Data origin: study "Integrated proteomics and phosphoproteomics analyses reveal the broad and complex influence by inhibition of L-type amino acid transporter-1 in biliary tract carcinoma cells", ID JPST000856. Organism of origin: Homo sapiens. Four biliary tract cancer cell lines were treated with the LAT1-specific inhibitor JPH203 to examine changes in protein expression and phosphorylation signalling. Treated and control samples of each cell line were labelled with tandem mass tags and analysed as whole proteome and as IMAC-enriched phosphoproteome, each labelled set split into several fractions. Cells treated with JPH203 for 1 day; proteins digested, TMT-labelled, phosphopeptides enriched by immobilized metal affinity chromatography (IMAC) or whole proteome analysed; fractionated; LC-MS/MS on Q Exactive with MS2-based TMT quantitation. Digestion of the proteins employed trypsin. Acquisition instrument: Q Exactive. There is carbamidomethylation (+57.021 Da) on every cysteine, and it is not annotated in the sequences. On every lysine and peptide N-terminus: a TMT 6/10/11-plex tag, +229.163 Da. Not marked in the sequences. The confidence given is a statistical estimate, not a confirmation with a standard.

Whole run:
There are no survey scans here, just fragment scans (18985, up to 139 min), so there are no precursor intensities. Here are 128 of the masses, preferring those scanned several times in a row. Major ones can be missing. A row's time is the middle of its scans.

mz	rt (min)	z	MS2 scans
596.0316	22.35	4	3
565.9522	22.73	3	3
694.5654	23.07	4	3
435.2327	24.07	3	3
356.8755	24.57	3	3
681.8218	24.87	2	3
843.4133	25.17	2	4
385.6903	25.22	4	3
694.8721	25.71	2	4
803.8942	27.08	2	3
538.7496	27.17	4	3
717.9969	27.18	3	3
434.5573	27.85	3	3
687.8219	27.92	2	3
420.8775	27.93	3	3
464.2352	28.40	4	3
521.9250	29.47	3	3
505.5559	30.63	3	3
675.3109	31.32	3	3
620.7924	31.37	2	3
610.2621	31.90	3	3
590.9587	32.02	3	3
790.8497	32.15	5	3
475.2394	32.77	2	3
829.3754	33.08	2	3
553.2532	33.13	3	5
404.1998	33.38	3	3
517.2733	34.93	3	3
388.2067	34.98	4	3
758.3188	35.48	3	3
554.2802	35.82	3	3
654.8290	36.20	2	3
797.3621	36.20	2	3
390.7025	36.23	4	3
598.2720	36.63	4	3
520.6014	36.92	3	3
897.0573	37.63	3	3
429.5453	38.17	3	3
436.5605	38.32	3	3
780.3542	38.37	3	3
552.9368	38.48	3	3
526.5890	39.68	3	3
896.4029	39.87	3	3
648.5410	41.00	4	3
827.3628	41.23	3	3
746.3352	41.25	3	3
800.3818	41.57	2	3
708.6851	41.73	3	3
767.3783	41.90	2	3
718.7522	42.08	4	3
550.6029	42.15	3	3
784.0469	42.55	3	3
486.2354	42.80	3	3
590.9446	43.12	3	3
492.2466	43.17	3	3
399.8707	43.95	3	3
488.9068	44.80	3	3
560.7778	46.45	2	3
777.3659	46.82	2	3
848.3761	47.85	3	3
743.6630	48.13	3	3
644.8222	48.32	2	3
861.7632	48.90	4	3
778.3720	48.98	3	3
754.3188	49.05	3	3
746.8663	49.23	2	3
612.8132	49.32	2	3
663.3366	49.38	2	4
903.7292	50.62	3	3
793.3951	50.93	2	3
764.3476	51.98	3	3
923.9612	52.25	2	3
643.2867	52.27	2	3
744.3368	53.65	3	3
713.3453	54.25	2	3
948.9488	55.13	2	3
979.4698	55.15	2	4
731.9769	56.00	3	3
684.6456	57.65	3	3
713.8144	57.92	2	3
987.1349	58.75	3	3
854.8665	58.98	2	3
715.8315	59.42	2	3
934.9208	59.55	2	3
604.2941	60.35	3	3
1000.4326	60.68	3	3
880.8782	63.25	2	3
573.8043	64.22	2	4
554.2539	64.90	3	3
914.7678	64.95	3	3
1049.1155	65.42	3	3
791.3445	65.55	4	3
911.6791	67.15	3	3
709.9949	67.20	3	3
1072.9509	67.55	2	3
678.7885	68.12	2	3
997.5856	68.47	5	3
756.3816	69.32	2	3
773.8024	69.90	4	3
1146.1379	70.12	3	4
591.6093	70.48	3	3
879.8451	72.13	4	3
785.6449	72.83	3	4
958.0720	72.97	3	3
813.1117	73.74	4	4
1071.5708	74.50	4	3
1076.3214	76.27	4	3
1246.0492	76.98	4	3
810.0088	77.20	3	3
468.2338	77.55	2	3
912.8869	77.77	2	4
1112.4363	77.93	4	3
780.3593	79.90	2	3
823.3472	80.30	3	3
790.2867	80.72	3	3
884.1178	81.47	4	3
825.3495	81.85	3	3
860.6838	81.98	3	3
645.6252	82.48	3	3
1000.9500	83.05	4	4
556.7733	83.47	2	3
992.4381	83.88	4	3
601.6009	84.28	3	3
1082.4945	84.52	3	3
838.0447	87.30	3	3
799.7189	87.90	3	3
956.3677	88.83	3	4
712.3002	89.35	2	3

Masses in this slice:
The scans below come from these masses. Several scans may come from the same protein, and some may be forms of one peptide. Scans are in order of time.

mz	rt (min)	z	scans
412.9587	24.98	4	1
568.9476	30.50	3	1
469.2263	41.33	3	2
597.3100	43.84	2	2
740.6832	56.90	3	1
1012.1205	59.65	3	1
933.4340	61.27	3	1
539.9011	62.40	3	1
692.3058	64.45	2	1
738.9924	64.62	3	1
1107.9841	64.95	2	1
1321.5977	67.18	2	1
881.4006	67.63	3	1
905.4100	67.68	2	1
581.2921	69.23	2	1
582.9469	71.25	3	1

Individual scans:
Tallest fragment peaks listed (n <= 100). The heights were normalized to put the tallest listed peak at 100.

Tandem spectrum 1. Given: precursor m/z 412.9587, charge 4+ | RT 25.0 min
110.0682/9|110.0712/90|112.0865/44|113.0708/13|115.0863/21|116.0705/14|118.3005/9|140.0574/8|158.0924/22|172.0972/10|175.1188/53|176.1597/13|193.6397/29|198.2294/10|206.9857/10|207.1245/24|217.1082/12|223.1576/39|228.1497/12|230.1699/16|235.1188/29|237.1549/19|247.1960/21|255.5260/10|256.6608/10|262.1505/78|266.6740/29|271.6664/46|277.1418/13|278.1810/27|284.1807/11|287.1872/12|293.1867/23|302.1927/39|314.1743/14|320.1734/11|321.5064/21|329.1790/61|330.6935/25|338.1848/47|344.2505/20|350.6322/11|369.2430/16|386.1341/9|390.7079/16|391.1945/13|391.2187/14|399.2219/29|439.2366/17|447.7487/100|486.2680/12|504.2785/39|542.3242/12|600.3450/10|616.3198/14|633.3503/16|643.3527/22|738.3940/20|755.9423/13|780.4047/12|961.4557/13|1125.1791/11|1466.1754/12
Peak labels: 175.1188 is y(1)+ +R; 262.1505 is y(2)+ +S; 391.1945 is y(3)+ +E; 504.2785 is y(4)+ +L; 330.6935 is y(5)++ +R; 399.2219 is y(6)++ +H; 447.7487 is y(7)++ +P; 193.6397 is b(1)++ +R; 237.1549 is b(2)++ +S; 158.0924 is y(1)-NH3+; 486.2680 is y(4)-H2O+; 643.3527 is y(5)-NH3+; 780.4047 is y(6)-NH3+; 390.7079 is y(6)-NH3++; 439.2366 is y(7)-NH3++; 228.1497 is b(2)-H2O++; 542.3242 is b(3)-H3PO4+; 271.6664 is b(3)-H3PO4++; 329.1790 is b(4)-H3PO4++; 207.1245 is int PH-CO; 235.1188 is int PH; 391.2187 is int PHR; 633.3503 is int PHRLE; 110.0712 is immonium H; 112.0865 is immonium R-NH3; 230.1699 is intact tag
Top hit: RSS(+79.97)DPHRLESR (confidence 50%); alternatively RS(+79.97)SDPHRLESR (confidence 45%)
These differ only in where the modification sits.
From: Zinc finger protein 318 (ZNF318, Q5VUA4)

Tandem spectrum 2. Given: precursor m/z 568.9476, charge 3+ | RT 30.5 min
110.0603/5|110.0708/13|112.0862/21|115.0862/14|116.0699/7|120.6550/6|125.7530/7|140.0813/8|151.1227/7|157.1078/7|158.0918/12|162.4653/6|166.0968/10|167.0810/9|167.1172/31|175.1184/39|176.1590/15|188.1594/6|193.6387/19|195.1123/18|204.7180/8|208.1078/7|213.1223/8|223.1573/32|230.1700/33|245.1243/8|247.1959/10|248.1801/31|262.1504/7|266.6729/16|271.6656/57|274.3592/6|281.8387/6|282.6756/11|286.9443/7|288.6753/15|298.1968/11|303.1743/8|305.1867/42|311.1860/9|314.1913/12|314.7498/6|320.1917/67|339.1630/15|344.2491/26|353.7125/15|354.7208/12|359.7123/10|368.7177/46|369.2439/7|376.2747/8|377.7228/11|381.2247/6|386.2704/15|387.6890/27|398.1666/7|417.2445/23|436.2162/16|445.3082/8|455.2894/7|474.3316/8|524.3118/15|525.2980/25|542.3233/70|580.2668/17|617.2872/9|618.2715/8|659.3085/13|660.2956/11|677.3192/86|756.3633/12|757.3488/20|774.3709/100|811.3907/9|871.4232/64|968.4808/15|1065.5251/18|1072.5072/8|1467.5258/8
Peak labels: 175.1184 is y(1)+ +R; 262.1504 is y(2)+ +S; 436.2162 is y(4)+ +SS; 580.2668 is y(6)+ +SG; 677.3192 is y(7)+ +P; 339.1630 is y(7)++; 774.3709 is y(8)+ +P; 387.6890 is y(8)++; 871.4232 is y(9)+ +P; 968.4808 is y(10)+ +P; 1065.5251 is y(11)+ +P; 386.2704 is b(1)+ +R; 193.6387 is b(1)++; 157.1078 is y(1)-H2O+; 158.0918 is y(1)-NH3+; 245.1243 is y(2)-NH3+; 659.3085 is y(7)-H2O+; 756.3633 is y(8)-H2O+; 757.3488 is y(8)-NH3+; 455.2894 is b(2)-H2O+; 542.3233 is b(3)-H3PO4+; 271.6656 is b(3)-H3PO4++; 320.1917 is b(4)-H3PO4++; 368.7177 is b(5)-H3PO4++; 417.2445 is b(6)-H3PO4++; 445.3082 is a(2)+; 167.1172 is int PP-CO; 195.1123 is int PP; 112.0862 is immonium R-NH3; 230.1700 is intact tag
Top hit: RSS(+79.97)PPPPPSGSSSR (confidence 90%); alternatively RS(+79.97)SPPPPPSGSSSR (confidence 10%)
These differ only in where the modification sits.
From: Zinc finger protein 318 (ZNF318, Q5VUA4)

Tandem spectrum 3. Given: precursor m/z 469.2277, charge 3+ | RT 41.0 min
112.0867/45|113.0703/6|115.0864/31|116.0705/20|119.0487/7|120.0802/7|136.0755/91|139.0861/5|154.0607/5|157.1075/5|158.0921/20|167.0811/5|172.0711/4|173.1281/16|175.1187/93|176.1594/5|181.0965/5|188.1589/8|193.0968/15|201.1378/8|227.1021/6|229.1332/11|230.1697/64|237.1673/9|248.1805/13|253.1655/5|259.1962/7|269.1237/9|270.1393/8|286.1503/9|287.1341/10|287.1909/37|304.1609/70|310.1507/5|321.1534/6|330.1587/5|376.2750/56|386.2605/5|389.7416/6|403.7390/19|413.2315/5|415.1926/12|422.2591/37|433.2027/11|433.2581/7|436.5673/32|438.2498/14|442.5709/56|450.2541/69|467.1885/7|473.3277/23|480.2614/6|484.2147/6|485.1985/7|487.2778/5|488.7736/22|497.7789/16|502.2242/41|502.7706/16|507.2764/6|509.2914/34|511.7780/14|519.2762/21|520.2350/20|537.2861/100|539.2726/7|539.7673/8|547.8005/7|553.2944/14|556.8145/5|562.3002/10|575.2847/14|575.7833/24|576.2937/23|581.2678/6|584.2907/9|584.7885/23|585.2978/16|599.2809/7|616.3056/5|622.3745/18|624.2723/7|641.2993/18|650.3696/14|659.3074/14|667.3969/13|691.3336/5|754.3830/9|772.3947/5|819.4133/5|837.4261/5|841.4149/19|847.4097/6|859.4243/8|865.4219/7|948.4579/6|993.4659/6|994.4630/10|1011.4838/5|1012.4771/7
Peak labels: 175.1187 is y(1)+ +R; 304.1609 is y(2)+ +E; 433.2027 is y(3)+ +E; 287.1909 is b(1)+ +G; 450.2541 is b(2)+ +Y; 537.2861 is b(3)+ +S; 650.3696 is b(4)+ +I; 403.7390 is b(5)++ +R; 157.1075 is y(1)-H2O+; 158.0921 is y(1)-NH3+; 286.1503 is y(2)-H2O+; 287.1341 is y(2)-NH3+; 415.1926 is y(3)-H2O+; 502.2242 is y(4)-H3PO4+; 519.2762 is b(3)-H2O+; 438.2498 is b(6)-H3PO4++; 502.7706 is b(7)-H3PO4++; 259.1962 is a(1)+; 422.2591 is a(2)+; 509.2914 is a(3)+; 622.3745 is a(4)+; 436.5673 is p-H3PO4+++; 112.0867 is immonium R-NH3; 136.0755 is immonium Y; 230.1697 is intact tag
Top hit: GYSIRS(+79.97)EER (confidence 95%)
From: Zinc finger protein 318 (ZNF318, Q5VUA4)

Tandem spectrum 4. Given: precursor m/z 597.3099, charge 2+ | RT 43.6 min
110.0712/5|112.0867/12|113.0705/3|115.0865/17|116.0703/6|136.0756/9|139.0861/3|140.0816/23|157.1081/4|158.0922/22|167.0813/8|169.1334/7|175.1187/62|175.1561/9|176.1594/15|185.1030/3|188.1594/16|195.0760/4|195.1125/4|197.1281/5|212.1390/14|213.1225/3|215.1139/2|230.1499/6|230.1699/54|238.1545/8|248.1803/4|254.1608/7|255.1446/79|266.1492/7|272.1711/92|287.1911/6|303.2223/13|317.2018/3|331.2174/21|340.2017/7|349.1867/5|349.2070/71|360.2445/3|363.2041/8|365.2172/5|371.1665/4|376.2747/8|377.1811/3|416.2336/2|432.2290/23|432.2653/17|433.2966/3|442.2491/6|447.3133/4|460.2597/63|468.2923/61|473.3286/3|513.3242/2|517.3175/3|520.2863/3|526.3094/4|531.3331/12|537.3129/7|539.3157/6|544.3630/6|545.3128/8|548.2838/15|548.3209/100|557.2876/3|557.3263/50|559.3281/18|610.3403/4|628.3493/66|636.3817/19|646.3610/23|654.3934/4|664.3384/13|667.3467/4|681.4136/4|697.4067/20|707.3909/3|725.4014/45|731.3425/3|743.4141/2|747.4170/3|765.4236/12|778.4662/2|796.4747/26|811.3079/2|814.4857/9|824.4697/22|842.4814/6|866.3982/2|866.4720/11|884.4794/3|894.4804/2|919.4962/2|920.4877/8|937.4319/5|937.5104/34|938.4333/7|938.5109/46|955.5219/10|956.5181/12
Peak labels: 175.1187 is y(1)+ +R; 272.1711 is y(2)+ +P; 468.2923 is y(4)+ +PV; 331.2174 is b(1)+ +T; 460.2597 is b(2)+ +E; 559.3281 is b(3)+ +V; 157.1081 is y(1)-H2O+; 158.0922 is y(1)-NH3+; 254.1608 is y(2)-H2O+; 255.1446 is y(2)-NH3+; 537.3129 is y(5)-H3PO4+; 636.3817 is y(6)-H3PO4+; 765.4236 is y(7)-H3PO4+; 442.2491 is b(2)-H2O+; 628.3493 is b(4)-H3PO4+; 725.4014 is b(5)-H3PO4+; 824.4697 is b(6)-H3PO4+; 303.2223 is a(1)+; 432.2653 is a(2)+; 531.3331 is a(3)+; 548.3209 is p-H3PO4++; 169.1334 is int PV-CO; 197.1281 is int PV; 112.0867 is immonium R-NH3; 230.1699 is intact tag
Top hit: TEVS(+79.97)PVPR (confidence 99%)
From: Ribosomal RNA-processing protein 8 (RRP8, O43159)

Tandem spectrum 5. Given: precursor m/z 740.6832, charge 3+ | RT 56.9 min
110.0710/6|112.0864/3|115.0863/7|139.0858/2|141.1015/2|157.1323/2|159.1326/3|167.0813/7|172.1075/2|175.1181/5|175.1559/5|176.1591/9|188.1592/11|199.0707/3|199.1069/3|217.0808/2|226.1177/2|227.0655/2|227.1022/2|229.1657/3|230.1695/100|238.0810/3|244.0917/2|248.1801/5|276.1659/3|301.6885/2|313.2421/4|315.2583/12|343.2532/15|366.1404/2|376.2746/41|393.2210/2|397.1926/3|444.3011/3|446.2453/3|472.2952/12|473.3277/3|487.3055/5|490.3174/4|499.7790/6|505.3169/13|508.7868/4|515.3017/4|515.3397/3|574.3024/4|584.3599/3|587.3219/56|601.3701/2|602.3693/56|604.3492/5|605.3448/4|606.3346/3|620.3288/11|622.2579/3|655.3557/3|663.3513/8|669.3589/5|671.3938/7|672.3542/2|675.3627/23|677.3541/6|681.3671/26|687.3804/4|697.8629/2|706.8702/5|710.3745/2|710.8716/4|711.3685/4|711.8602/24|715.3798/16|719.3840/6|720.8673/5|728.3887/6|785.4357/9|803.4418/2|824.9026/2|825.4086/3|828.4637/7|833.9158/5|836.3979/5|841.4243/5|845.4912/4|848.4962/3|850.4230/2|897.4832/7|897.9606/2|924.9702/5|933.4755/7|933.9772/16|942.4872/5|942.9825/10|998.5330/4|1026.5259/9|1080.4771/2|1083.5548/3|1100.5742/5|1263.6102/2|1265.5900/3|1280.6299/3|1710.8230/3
Peak labels: 376.2746 is y(1)+ +K; 505.3169 is y(2)+ +E; 602.3693 is y(3)+ +P; 301.6885 is y(3)++; 343.2532 is b(1)+ +L; 472.2952 is b(2)+ +E; 587.3219 is b(3)+ +D; 715.3798 is b(4)+ +Q; 828.4637 is b(5)+ +L; 487.3055 is y(2)-H2O+; 584.3599 is y(3)-H2O+; 671.3938 is y(4)-H3PO4+; 785.4357 is y(5)-H3PO4+; 393.2210 is y(5)-H3PO4++; 499.7790 is y(7)-H3PO4++; 897.4832 is b(6)-H3PO4+; 1026.5259 is b(7)-H3PO4+; 1083.5548 is b(8)-H3PO4+; 620.3288 is b(9)-H3PO4++; 677.3541 is b(10)-H3PO4++; 315.2583 is a(1)+; 444.3011 is a(2)+; 687.3804 is a(4)+; 112.0864 is immonium R-NH3; 230.1695 is intact tag
Top hit: LEDQLS(+79.97)EGRNS(+79.97)PEK (confidence 99%)
From: Zinc finger protein 318 (ZNF318, Q5VUA4)

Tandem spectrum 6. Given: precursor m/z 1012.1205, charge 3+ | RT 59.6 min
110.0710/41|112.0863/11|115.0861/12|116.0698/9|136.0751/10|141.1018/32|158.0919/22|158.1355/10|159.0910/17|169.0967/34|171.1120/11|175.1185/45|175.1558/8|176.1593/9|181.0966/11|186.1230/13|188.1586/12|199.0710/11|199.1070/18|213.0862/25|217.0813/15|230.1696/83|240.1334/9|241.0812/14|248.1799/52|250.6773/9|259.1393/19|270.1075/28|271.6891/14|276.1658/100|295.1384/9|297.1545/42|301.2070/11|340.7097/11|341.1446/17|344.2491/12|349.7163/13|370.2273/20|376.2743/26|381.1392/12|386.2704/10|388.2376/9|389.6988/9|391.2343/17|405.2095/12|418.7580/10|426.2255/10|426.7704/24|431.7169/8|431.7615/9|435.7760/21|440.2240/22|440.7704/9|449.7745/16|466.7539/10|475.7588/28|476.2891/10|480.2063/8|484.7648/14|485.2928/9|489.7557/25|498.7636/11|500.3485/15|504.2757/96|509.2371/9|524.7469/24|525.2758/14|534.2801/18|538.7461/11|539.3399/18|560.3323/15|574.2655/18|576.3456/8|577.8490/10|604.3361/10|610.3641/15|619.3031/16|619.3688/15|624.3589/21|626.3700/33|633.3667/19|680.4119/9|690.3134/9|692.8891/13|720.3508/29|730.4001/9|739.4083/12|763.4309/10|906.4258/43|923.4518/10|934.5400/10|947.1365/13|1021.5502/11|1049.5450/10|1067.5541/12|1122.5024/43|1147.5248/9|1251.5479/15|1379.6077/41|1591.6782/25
Peak labels: 175.1185 is y(1)+ +R; 276.1658 is y(2)+ +T; 405.2095 is y(3)+ +E; 504.2757 is y(4)+ +V; 619.3031 is y(5)+ +D; 720.3508 is y(6)+ +T; 906.4258 is y(7)+ +W; 1122.5024 is y(9)+ +SE; 1251.5479 is y(10)+ +E; 1379.6077 is y(12)+ +GA; 690.3134 is y(12)++; 1591.6782 is y(14)+ +PD; 386.2704 is b(1)+ +R; 271.6891 is b(2)++ +R; 538.7461 is b(6)++; 1147.5248 is b(7)+ +A; 574.2655 is b(7)++; 158.0919 is y(1)-NH3+; 259.1393 is y(2)-NH3+; 509.2371 is y(8)-H2O++; 389.6988 is b(4)-H3PO4++; 440.2240 is b(5)-H3PO4++; 480.2063 is b(5)-H2O++; 489.7557 is b(6)-H3PO4++; 1049.5450 is b(7)-H3PO4+; 525.2758 is b(7)-H3PO4++; 240.1334 is int APA; 270.1075 is int PDG; 297.1545 is int PAQ; 341.1446 is int QPD; 112.0863 is immonium R-NH3; 159.0910 is immonium W; 230.1696 is intact tag
Top hit: RRS(+79.97)S(+79.97)TVAPAQPDGAESEWTDVETR (confidence 40%); alternatively RRSS(+79.97)T(+79.97)VAPAQPDGAESEWTDVETR (confidence 40%); alternatively RRS(+79.97)ST(+79.97)VAPAQPDGAESEWTDVETR (confidence 15%)
These differ only in where the modification sits.
From: Kinesin-like protein KIF23 (KIF23, Q02241)

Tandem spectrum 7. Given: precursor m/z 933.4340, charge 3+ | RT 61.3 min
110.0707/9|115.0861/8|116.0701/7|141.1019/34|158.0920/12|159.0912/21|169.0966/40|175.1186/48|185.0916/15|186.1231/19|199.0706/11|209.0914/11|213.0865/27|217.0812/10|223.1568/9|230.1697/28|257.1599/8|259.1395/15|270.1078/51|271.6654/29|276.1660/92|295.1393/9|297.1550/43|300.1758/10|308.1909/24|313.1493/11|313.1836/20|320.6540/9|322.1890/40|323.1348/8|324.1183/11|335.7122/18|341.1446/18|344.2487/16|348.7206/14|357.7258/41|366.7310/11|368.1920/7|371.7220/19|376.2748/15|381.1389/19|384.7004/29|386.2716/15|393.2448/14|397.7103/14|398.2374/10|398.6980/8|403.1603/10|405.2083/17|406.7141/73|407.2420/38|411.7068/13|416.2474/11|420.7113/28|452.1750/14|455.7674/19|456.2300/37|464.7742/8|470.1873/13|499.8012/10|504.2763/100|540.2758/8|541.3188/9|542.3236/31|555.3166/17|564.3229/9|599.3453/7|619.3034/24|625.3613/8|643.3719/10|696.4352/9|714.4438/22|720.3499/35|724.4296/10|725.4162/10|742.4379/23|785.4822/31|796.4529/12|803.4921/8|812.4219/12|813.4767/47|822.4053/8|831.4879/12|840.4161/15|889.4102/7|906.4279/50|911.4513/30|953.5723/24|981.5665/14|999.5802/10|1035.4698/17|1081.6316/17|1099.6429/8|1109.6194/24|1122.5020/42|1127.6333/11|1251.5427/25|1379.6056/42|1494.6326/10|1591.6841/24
Peak labels: 175.1186 is y(1)+ +R; 276.1660 is y(2)+ +T; 405.2083 is y(3)+ +E; 504.2763 is y(4)+ +V; 619.3034 is y(5)+ +D; 720.3499 is y(6)+ +T; 906.4279 is y(7)+ +W; 1035.4698 is y(8)+ +E; 1122.5020 is y(9)+ +S; 1251.5427 is y(10)+ +E; 1379.6056 is y(12)+ +GA; 1494.6326 is y(13)+ +D; 1591.6841 is y(14)+ +P; 386.2716 is b(1)+ +R; 320.6540 is b(3)++ +SS(+79.97); 840.4161 is b(5)+ +TV; 420.7113 is b(5)++; 911.4513 is b(6)+ +A; 456.2300 is b(6)++; 540.2758 is b(8)++ +PA; 158.0920 is y(1)-NH3+; 259.1395 is y(2)-NH3+; 889.4102 is y(7)-NH3+; 542.3236 is b(3)-H3PO4+; 271.6654 is b(3)-H3PO4++; 643.3719 is b(4)-H3PO4+; 322.1890 is b(4)-H3PO4++; 742.4379 is b(5)-H3PO4+; 822.4053 is b(5)-H2O+; 371.7220 is b(5)-H3PO4++; 411.7068 is b(5)-H2O++; 813.4767 is b(6)-H3PO4+; 407.2420 is b(6)-H3PO4++; 455.7674 is b(7)-H3PO4++; 981.5665 is b(8)-H3PO4+; 1109.6194 is b(9)-H3PO4+; 555.3166 is b(9)-H3PO4++; 812.4219 is a(5)+; 141.1019 is int AP-CO; 169.0966 is int AP; 185.0916 is int PD-CO; 199.0706 is int ES-H2O; 213.0865 is int PD; 217.0812 is int ES; 270.1078 is int PDG; 297.1550 is int PAQ; 341.1446 is int QPD; 368.1920 is int APAQ; 403.1603 is int SEW; 470.1873 is int PDGAE; 159.0912 is immonium W; 230.1697 is intact tag
Top hit: RSS(+79.97)TVAPAQPDGAESEWTDVETR (confidence 75%); alternatively RS(+79.97)STVAPAQPDGAESEWTDVETR (confidence 25%)
These differ only in where the modification sits.
From: Kinesin-like protein KIF23 (KIF23, Q02241)

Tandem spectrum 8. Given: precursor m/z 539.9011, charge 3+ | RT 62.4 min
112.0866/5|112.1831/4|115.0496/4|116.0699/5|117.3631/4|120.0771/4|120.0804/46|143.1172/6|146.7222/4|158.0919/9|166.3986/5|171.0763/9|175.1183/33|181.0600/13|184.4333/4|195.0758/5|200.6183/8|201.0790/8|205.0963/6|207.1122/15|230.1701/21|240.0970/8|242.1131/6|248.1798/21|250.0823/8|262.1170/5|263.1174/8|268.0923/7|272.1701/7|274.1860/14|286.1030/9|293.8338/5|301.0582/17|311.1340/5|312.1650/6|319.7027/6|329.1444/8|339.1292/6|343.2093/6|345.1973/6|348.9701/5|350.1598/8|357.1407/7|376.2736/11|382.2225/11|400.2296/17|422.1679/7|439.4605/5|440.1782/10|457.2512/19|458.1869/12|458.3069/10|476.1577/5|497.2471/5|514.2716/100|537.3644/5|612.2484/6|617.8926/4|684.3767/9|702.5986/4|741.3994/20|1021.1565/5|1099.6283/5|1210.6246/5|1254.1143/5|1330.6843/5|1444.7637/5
Peak labels: 175.1183 is y(1)+ +R; 272.1701 is y(2)+ +P; 343.2093 is y(3)+ +A; 400.2296 is y(4)+ +G; 200.6183 is y(4)++; 457.2512 is y(5)+ +G; 158.0919 is y(1)-NH3+; 112.0866 is immonium R-NH3; 230.1701 is intact tag
Top hit: LGTS(+79.97)S(+79.97)GGDPGGAPR (confidence 40%); alternatively LGT(+79.97)S(+79.97)SGGDPGGAPR (confidence 25%); alternatively LGT(+79.97)SS(+79.97)GGDPGGAPR (confidence 20%)
These differ only in where the modification sits.
From: Transmembrane protease serine 13 (TMPRSS13, Q9BYE2)

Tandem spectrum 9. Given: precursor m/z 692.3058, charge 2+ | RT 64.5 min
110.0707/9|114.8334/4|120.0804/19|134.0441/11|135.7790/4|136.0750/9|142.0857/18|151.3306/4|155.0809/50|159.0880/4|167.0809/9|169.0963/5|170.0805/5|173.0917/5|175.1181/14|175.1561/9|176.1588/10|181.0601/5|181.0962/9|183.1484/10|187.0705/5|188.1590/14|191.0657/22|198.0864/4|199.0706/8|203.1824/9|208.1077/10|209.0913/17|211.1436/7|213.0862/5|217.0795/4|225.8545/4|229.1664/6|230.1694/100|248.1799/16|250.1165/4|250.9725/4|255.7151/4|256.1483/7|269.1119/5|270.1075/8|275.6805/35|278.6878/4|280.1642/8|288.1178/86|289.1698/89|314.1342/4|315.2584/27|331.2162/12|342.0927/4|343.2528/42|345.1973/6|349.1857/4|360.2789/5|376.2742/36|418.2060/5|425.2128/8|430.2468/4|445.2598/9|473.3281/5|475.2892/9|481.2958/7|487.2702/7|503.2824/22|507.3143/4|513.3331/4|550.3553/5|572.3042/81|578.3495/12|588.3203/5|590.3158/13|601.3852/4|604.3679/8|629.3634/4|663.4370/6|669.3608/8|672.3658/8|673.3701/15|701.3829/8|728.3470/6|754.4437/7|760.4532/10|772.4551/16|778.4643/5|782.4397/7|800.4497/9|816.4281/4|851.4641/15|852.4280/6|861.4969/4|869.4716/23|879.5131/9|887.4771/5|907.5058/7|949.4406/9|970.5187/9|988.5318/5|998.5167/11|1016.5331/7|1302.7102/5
Peak labels: 134.0441 is y(1)+ +D; 191.0657 is y(2)+ +G; 288.1178 is y(3)+ +P; 343.2528 is b(1)+ +L; 503.2824 is b(2)+ +C; 590.3158 is b(3)+ +S; 800.4497 is b(5)+ +PL; 270.1075 is y(3)-H2O+; 572.3042 is b(3)-H2O+; 669.3608 is b(4)-H2O+; 782.4397 is b(5)-H2O+; 869.4716 is b(6)-H3PO4+; 949.4406 is b(6)-H2O+; 998.5167 is b(7)-H3PO4+; 315.2584 is a(1)+; 475.2892 is a(2)+; 772.4551 is a(5)+; 230.1694 is intact tag
Top hit: LCSPLS(+79.97)EPGD (confidence 98%)
From: Zinc finger protein 318 (ZNF318, Q5VUA4)

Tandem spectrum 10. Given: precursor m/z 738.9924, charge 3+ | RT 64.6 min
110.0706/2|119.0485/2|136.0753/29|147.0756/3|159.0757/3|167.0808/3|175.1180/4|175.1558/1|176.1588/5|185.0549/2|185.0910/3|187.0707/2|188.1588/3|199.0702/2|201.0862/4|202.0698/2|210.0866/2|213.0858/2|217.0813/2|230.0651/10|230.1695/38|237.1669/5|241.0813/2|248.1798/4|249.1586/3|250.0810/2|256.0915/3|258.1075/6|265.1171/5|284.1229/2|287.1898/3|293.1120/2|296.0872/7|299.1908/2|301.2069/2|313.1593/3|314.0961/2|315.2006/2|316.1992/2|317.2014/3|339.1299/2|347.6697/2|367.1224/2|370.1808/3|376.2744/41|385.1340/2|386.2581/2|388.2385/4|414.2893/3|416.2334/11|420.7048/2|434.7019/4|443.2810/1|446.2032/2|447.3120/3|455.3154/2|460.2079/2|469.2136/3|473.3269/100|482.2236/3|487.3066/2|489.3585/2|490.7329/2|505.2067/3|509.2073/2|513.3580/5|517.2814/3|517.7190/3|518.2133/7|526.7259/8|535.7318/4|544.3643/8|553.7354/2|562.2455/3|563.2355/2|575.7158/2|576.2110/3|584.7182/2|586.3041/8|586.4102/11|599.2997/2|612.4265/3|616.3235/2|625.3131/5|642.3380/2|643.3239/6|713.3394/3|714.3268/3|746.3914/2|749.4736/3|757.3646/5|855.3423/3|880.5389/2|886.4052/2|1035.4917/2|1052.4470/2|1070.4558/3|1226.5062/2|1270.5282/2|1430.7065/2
Peak labels: 376.2744 is y(1)+ +K; 473.3269 is y(2)+ +P; 237.1669 is y(2)++; 586.4102 is y(3)+ +L; 749.4736 is y(4)+ +Y; 287.1898 is b(1)+ +G; 416.2334 is b(2)+ +E; 517.2814 is b(3)+ +T; 855.3423 is b(6)+ +S(+79.97)GN; 455.3154 is y(2)-H2O+; 586.3041 is b(4)-H3PO4+; 643.3239 is b(5)-H3PO4+; 757.3646 is b(6)-H3PO4+; 886.4052 is b(7)-H3PO4+; 388.2385 is a(2)+; 159.0757 is int DA-CO; 187.0707 is int DA; 201.0862 is int AE; 265.1171 is int EY-CO; 293.1120 is int EY; 136.0753 is immonium Y; 230.1695 is intact tag
Top hit: GETS(+79.97)GNES(+79.97)DAEYLPK (confidence 95%)
From: DENN domain-containing protein 2C (DENND2C, Q68D51)

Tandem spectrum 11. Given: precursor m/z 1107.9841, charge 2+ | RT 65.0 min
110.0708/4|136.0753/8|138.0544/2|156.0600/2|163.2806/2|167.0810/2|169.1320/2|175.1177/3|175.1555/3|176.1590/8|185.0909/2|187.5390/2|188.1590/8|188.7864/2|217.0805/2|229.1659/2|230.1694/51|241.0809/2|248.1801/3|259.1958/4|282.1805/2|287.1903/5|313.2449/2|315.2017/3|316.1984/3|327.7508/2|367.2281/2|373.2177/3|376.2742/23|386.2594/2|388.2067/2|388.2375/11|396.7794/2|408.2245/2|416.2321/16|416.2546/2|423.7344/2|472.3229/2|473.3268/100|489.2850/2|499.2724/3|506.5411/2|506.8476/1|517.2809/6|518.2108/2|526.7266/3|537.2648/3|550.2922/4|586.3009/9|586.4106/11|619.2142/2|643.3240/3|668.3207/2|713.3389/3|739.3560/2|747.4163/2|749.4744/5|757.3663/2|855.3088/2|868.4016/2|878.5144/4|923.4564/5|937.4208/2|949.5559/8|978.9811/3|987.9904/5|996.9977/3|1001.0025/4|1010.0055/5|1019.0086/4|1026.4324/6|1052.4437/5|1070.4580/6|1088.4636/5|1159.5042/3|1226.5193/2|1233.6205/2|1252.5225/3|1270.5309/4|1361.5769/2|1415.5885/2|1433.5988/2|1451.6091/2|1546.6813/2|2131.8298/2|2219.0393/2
Same neutral mass as scan 10, in a different charge state and at about the same time. The peaks in common include that scan's b(1)+, b(2)+, b(3)+, y(1)+, y(2)+, y(3)+ and y(4)+.
Peak labels: 376.2742 is y(1)+ +K; 473.3268 is y(2)+ +P; 586.4106 is y(3)+ +L; 749.4744 is y(4)+ +Y; 878.5144 is y(5)+ +E; 949.5559 is y(6)+ +A; 287.1903 is b(1)+ +G; 416.2321 is b(2)+ +E; 517.2809 is b(3)+ +T; 499.2724 is b(3)-H2O+; 586.3009 is b(4)-H3PO4+; 643.3240 is b(5)-H3PO4+; 757.3663 is b(6)-H3PO4+; 259.1958 is a(1)+; 388.2375 is a(2)+; 489.2850 is a(3)+; 136.0753 is immonium Y; 230.1694 is intact tag
Top hit: GETS(+79.97)GNES(+79.97)DAEYLPK (confidence 98%)
From: DENN domain-containing protein 2C (DENND2C, Q68D51)

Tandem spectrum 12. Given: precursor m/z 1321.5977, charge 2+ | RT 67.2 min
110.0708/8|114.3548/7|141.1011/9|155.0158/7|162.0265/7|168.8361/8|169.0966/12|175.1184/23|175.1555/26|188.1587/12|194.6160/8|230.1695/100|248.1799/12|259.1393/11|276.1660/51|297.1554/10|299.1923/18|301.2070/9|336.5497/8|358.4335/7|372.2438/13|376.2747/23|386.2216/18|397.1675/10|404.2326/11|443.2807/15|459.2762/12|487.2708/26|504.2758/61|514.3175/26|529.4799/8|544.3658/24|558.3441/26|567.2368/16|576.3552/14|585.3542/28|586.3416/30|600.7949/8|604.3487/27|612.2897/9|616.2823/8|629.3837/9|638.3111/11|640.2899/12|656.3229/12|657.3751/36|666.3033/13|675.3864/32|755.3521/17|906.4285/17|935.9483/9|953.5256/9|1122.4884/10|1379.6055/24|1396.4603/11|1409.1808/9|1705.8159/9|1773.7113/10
Peak labels: 175.1184 is y(1)+ +R; 276.1660 is y(2)+ +T; 504.2758 is y(4)+ +VE; 906.4285 is y(7)+ +WTD; 1379.6055 is y(12)+; 397.1675 is b(1)+ +S(+79.97); 755.3521 is b(5)+; 259.1393 is y(2)-NH3+; 386.2216 is b(2)-H3PO4+; 487.2708 is b(3)-H3PO4+; 567.2368 is b(3)-H2O+; 586.3416 is b(4)-H3PO4+; 666.3033 is b(4)-H2O+; 657.3751 is b(5)-H3PO4+; 953.5256 is b(8)-H3PO4+; 297.1554 is int PAQ; 230.1695 is intact tag
Top hit: S(+79.97)STVAPAQPDGAESEWTDVETR (confidence 98%)
From: Kinesin-like protein KIF23 (KIF23, Q02241)

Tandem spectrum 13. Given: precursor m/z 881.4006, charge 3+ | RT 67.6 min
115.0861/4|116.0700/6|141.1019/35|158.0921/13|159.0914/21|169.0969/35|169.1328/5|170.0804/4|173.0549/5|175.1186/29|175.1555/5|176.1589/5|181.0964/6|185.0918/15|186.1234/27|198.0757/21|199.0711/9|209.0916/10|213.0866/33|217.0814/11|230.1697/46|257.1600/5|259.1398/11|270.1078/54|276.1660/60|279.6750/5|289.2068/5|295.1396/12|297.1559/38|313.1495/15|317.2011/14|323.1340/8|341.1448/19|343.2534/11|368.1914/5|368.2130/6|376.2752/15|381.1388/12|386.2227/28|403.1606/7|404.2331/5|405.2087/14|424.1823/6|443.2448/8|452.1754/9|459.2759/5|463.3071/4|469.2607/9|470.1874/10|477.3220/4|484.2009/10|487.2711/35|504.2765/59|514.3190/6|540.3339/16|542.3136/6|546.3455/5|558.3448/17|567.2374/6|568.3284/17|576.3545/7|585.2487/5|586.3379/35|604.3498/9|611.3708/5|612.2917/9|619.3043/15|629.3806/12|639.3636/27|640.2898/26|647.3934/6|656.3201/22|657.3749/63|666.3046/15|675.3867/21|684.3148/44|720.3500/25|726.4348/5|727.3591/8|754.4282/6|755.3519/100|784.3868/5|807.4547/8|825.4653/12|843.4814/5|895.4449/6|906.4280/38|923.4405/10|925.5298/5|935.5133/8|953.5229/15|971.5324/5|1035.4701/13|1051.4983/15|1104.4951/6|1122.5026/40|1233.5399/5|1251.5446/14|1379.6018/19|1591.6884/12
Same neutral mass as scan 12, in a different charge state and at about the same time. A modification may sit on another residue here, which would move the fragments between the two sites. The peaks in common include scan 12's b(5)+, y(1)+, y(2)+, y(4)+, y(7)+ and y(12)+.
Peak labels: 175.1186 is y(1)+ +R; 276.1660 is y(2)+ +T; 405.2087 is y(3)+ +E; 504.2765 is y(4)+ +V; 619.3043 is y(5)+ +D; 720.3500 is y(6)+ +T; 906.4280 is y(7)+ +W; 1035.4701 is y(8)+ +E; 1122.5026 is y(9)+ +S; 1251.5446 is y(10)+ +E; 1379.6018 is y(12)+ +GA; 1591.6884 is y(14)+ +PD; 317.2011 is b(1)+ +S; 484.2009 is b(2)+ +S(+79.97); 585.2487 is b(3)+ +T; 684.3148 is b(4)+ +V; 755.3519 is b(5)+ +A; 923.4405 is b(7)+ +PA; 1051.4983 is b(8)+ +Q; 158.0921 is y(1)-NH3+; 259.1398 is y(2)-NH3+; 1104.4951 is y(9)-H2O+; 1233.5399 is y(10)-H2O+; 386.2227 is b(2)-H3PO4+; 487.2711 is b(3)-H3PO4+; 567.2374 is b(3)-H2O+; 586.3379 is b(4)-H3PO4+; 666.3046 is b(4)-H2O+; 657.3749 is b(5)-H3PO4+; 754.4282 is b(6)-H3PO4+; 825.4653 is b(7)-H3PO4+; 953.5229 is b(8)-H3PO4+; 289.2068 is a(1)+; 656.3201 is a(4)+; 727.3591 is a(5)+; 895.4449 is a(7)+; 141.1019 is int AP-CO; 169.0969 is int AP; 173.0549 is int DG; 185.0918 is int PD-CO; 199.0711 is int ES-H2O; 213.0866 is int PD; 217.0814 is int ES; 270.1078 is int PDG; 297.1559 is int PAQ; 341.1448 is int QPD; 368.1914 is int APAQ; 403.1606 is int SEW; 470.1874 is int PDGAE; 159.0914 is immonium W; 230.1697 is intact tag
Top hit: SS(+79.97)TVAPAQPDGAESEWTDVETR (confidence 90%); alternatively SST(+79.97)VAPAQPDGAESEWTDVETR (confidence 5%)
These differ only in where the modification sits.
From: Kinesin-like protein KIF23 (KIF23, Q02241)

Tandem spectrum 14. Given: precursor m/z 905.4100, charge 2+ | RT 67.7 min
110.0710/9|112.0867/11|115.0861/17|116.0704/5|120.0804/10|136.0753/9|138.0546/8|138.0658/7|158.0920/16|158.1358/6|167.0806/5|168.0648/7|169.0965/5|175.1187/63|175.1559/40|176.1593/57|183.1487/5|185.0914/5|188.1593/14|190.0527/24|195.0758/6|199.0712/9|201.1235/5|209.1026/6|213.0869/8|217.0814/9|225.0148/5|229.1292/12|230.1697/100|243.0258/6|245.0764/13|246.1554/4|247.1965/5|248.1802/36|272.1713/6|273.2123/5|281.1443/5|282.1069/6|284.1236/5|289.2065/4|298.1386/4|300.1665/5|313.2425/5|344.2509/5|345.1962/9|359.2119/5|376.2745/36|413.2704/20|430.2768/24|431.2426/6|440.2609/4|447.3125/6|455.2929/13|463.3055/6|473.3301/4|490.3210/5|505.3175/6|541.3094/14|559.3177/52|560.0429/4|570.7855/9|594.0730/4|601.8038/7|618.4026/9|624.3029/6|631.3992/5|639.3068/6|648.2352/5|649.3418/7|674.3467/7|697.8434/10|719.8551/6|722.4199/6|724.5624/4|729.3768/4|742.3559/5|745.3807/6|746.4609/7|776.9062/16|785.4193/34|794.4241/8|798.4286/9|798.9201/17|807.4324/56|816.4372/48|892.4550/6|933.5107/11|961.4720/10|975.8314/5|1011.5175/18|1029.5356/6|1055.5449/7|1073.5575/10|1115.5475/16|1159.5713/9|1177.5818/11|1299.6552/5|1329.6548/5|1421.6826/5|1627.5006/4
Peak labels: 175.1187 is y(1)+ +R; 246.1554 is y(2)+ +A; 430.2768 is y(4)+ +LA; 559.3177 is y(5)+ +E; 674.3467 is y(6)+ +D; 745.3807 is y(7)+ +A; 892.4550 is y(8)+ +F; 158.0920 is y(1)-NH3+; 229.1292 is y(2)-NH3+; 300.1665 is y(3)-NH3+; 541.3094 is y(5)-H2O+; 961.4720 is y(9)-H3PO4+; 1159.5713 is y(11)-H3PO4+; 455.2929 is b(2)-H3PO4+; 112.0867 is immonium R-NH3; 120.0804 is immonium F; 230.1697 is intact tag
Top hit: S(+79.97)RPTS(+79.97)FADELAAR (confidence 90%); alternatively S(+79.97)RPT(+79.97)SFADELAAR (confidence 10%)
These differ only in where the modification sits.
From: WASH complex subunit 2A (WASHC2A, Q641Q2) (or a close relative)

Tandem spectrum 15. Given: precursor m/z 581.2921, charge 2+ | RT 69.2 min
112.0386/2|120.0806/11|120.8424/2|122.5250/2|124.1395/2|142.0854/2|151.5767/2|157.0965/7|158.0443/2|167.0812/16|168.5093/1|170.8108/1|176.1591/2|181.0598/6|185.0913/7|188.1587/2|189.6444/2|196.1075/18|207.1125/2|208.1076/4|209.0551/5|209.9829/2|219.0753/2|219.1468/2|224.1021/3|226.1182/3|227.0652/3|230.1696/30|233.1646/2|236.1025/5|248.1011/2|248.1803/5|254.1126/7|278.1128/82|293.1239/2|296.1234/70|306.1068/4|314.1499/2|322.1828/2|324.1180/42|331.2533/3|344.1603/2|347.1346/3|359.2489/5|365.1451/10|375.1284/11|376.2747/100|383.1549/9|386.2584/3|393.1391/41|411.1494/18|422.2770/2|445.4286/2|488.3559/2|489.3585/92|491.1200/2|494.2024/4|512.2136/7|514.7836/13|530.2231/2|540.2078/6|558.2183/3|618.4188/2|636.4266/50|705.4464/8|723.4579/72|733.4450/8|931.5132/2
Peak labels: none
Top hit: unknown

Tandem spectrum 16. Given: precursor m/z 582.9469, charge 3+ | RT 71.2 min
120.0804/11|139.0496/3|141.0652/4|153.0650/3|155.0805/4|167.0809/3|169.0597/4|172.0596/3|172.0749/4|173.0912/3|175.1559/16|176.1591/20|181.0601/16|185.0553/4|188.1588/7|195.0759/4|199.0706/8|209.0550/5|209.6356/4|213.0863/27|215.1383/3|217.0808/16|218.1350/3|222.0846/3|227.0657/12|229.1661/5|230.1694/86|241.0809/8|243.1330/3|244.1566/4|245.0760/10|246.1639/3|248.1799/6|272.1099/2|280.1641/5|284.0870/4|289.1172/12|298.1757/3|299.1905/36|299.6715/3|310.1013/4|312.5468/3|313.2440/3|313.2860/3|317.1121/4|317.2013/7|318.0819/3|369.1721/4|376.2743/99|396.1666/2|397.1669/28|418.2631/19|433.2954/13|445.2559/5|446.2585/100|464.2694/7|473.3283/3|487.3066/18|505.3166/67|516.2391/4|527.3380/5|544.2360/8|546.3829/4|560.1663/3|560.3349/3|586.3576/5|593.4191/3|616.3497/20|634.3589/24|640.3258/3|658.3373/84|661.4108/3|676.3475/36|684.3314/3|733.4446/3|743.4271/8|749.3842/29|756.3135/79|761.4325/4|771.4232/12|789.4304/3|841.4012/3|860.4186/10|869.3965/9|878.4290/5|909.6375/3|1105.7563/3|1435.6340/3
Peak labels: 376.2743 is y(1)+ +K; 505.3166 is y(2)+ +E; 634.3589 is y(3)+ +E; 749.3842 is y(4)+ +D; 878.4290 is y(5)+ +E; 397.1669 is b(1)+ +S(+79.97); 544.2360 is b(2)+ +F; 756.3135 is b(4)+ +PD; 869.3965 is b(5)+ +I; 487.3066 is y(2)-H2O+; 244.1566 is y(2)-H2O++; 616.3497 is y(3)-H2O+; 860.4186 is y(5)-H2O+; 446.2585 is b(2)-H3PO4+; 658.3373 is b(4)-H3PO4+; 771.4232 is b(5)-H3PO4+; 369.1721 is a(1)+; 516.2391 is a(2)+; 841.4012 is a(5)+; 213.0863 is int PD; 215.1383 is int IE-CO; 217.0808 is int ED-CO; 227.0657 is int ED-H2O; 243.1330 is int IE; 245.0760 is int ED; 120.0804 is immonium F; 230.1694 is intact tag
Top hit: S(+79.97)FPDIEDEEK (confidence 99%)
From: Zinc finger protein 318 (ZNF318, Q5VUA4)

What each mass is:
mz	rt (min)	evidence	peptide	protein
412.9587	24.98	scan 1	RSS(+79.97)DPHRLESR (site uncertain)	ZNF318
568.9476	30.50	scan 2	RSS(+79.97)PPPPPSGSSSR (site uncertain)	ZNF318
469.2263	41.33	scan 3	GYSIRS(+79.97)EER	ZNF318
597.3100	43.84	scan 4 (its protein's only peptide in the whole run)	TEVS(+79.97)PVPR	RRP8 (rests on one peptide)
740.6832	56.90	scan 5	LEDQLS(+79.97)EGRNS(+79.97)PEK	ZNF318
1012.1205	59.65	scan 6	RRS(+79.97)S(+79.97)TVAPAQPDGAESEWTDVETR (site uncertain)	KIF23
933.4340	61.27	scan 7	RSS(+79.97)TVAPAQPDGAESEWTDVETR (site uncertain)	KIF23
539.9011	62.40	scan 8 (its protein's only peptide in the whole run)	LGTS(+79.97)S(+79.97)GGDPGGAPR (site uncertain)	TMPRSS13 (rests on one peptide)
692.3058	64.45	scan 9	LCSPLS(+79.97)EPGD	ZNF318
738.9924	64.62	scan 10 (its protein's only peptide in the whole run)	GETS(+79.97)GNES(+79.97)DAEYLPK	DENND2C (rests on one peptide)
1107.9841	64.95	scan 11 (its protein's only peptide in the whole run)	GETS(+79.97)GNES(+79.97)DAEYLPK	DENND2C (rests on one peptide)
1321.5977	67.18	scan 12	S(+79.97)STVAPAQPDGAESEWTDVETR	KIF23
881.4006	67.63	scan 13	SS(+79.97)TVAPAQPDGAESEWTDVETR (site uncertain)	KIF23
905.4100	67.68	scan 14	S(+79.97)RPTS(+79.97)FADELAAR (site uncertain)	WASHC2A (or a close relative)
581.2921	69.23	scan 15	unknown	-
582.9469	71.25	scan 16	S(+79.97)FPDIEDEEK	ZNF318

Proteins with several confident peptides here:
- Scans 1, 2, 3, 5, 9 and 16: 6 peptides of Zinc finger protein 318 (ZNF318, Q5VUA4). These scans cover residues 38-51, 259-267, 527-536, 669-679, 1233-1246 and 2187-2196 of its 2279 residues.
- Scans 6, 7, 12 and 13: 3 peptides of Kinesin-like protein KIF23 (KIF23, Q02241). These scans cover residues 909-932 of its 960 residues.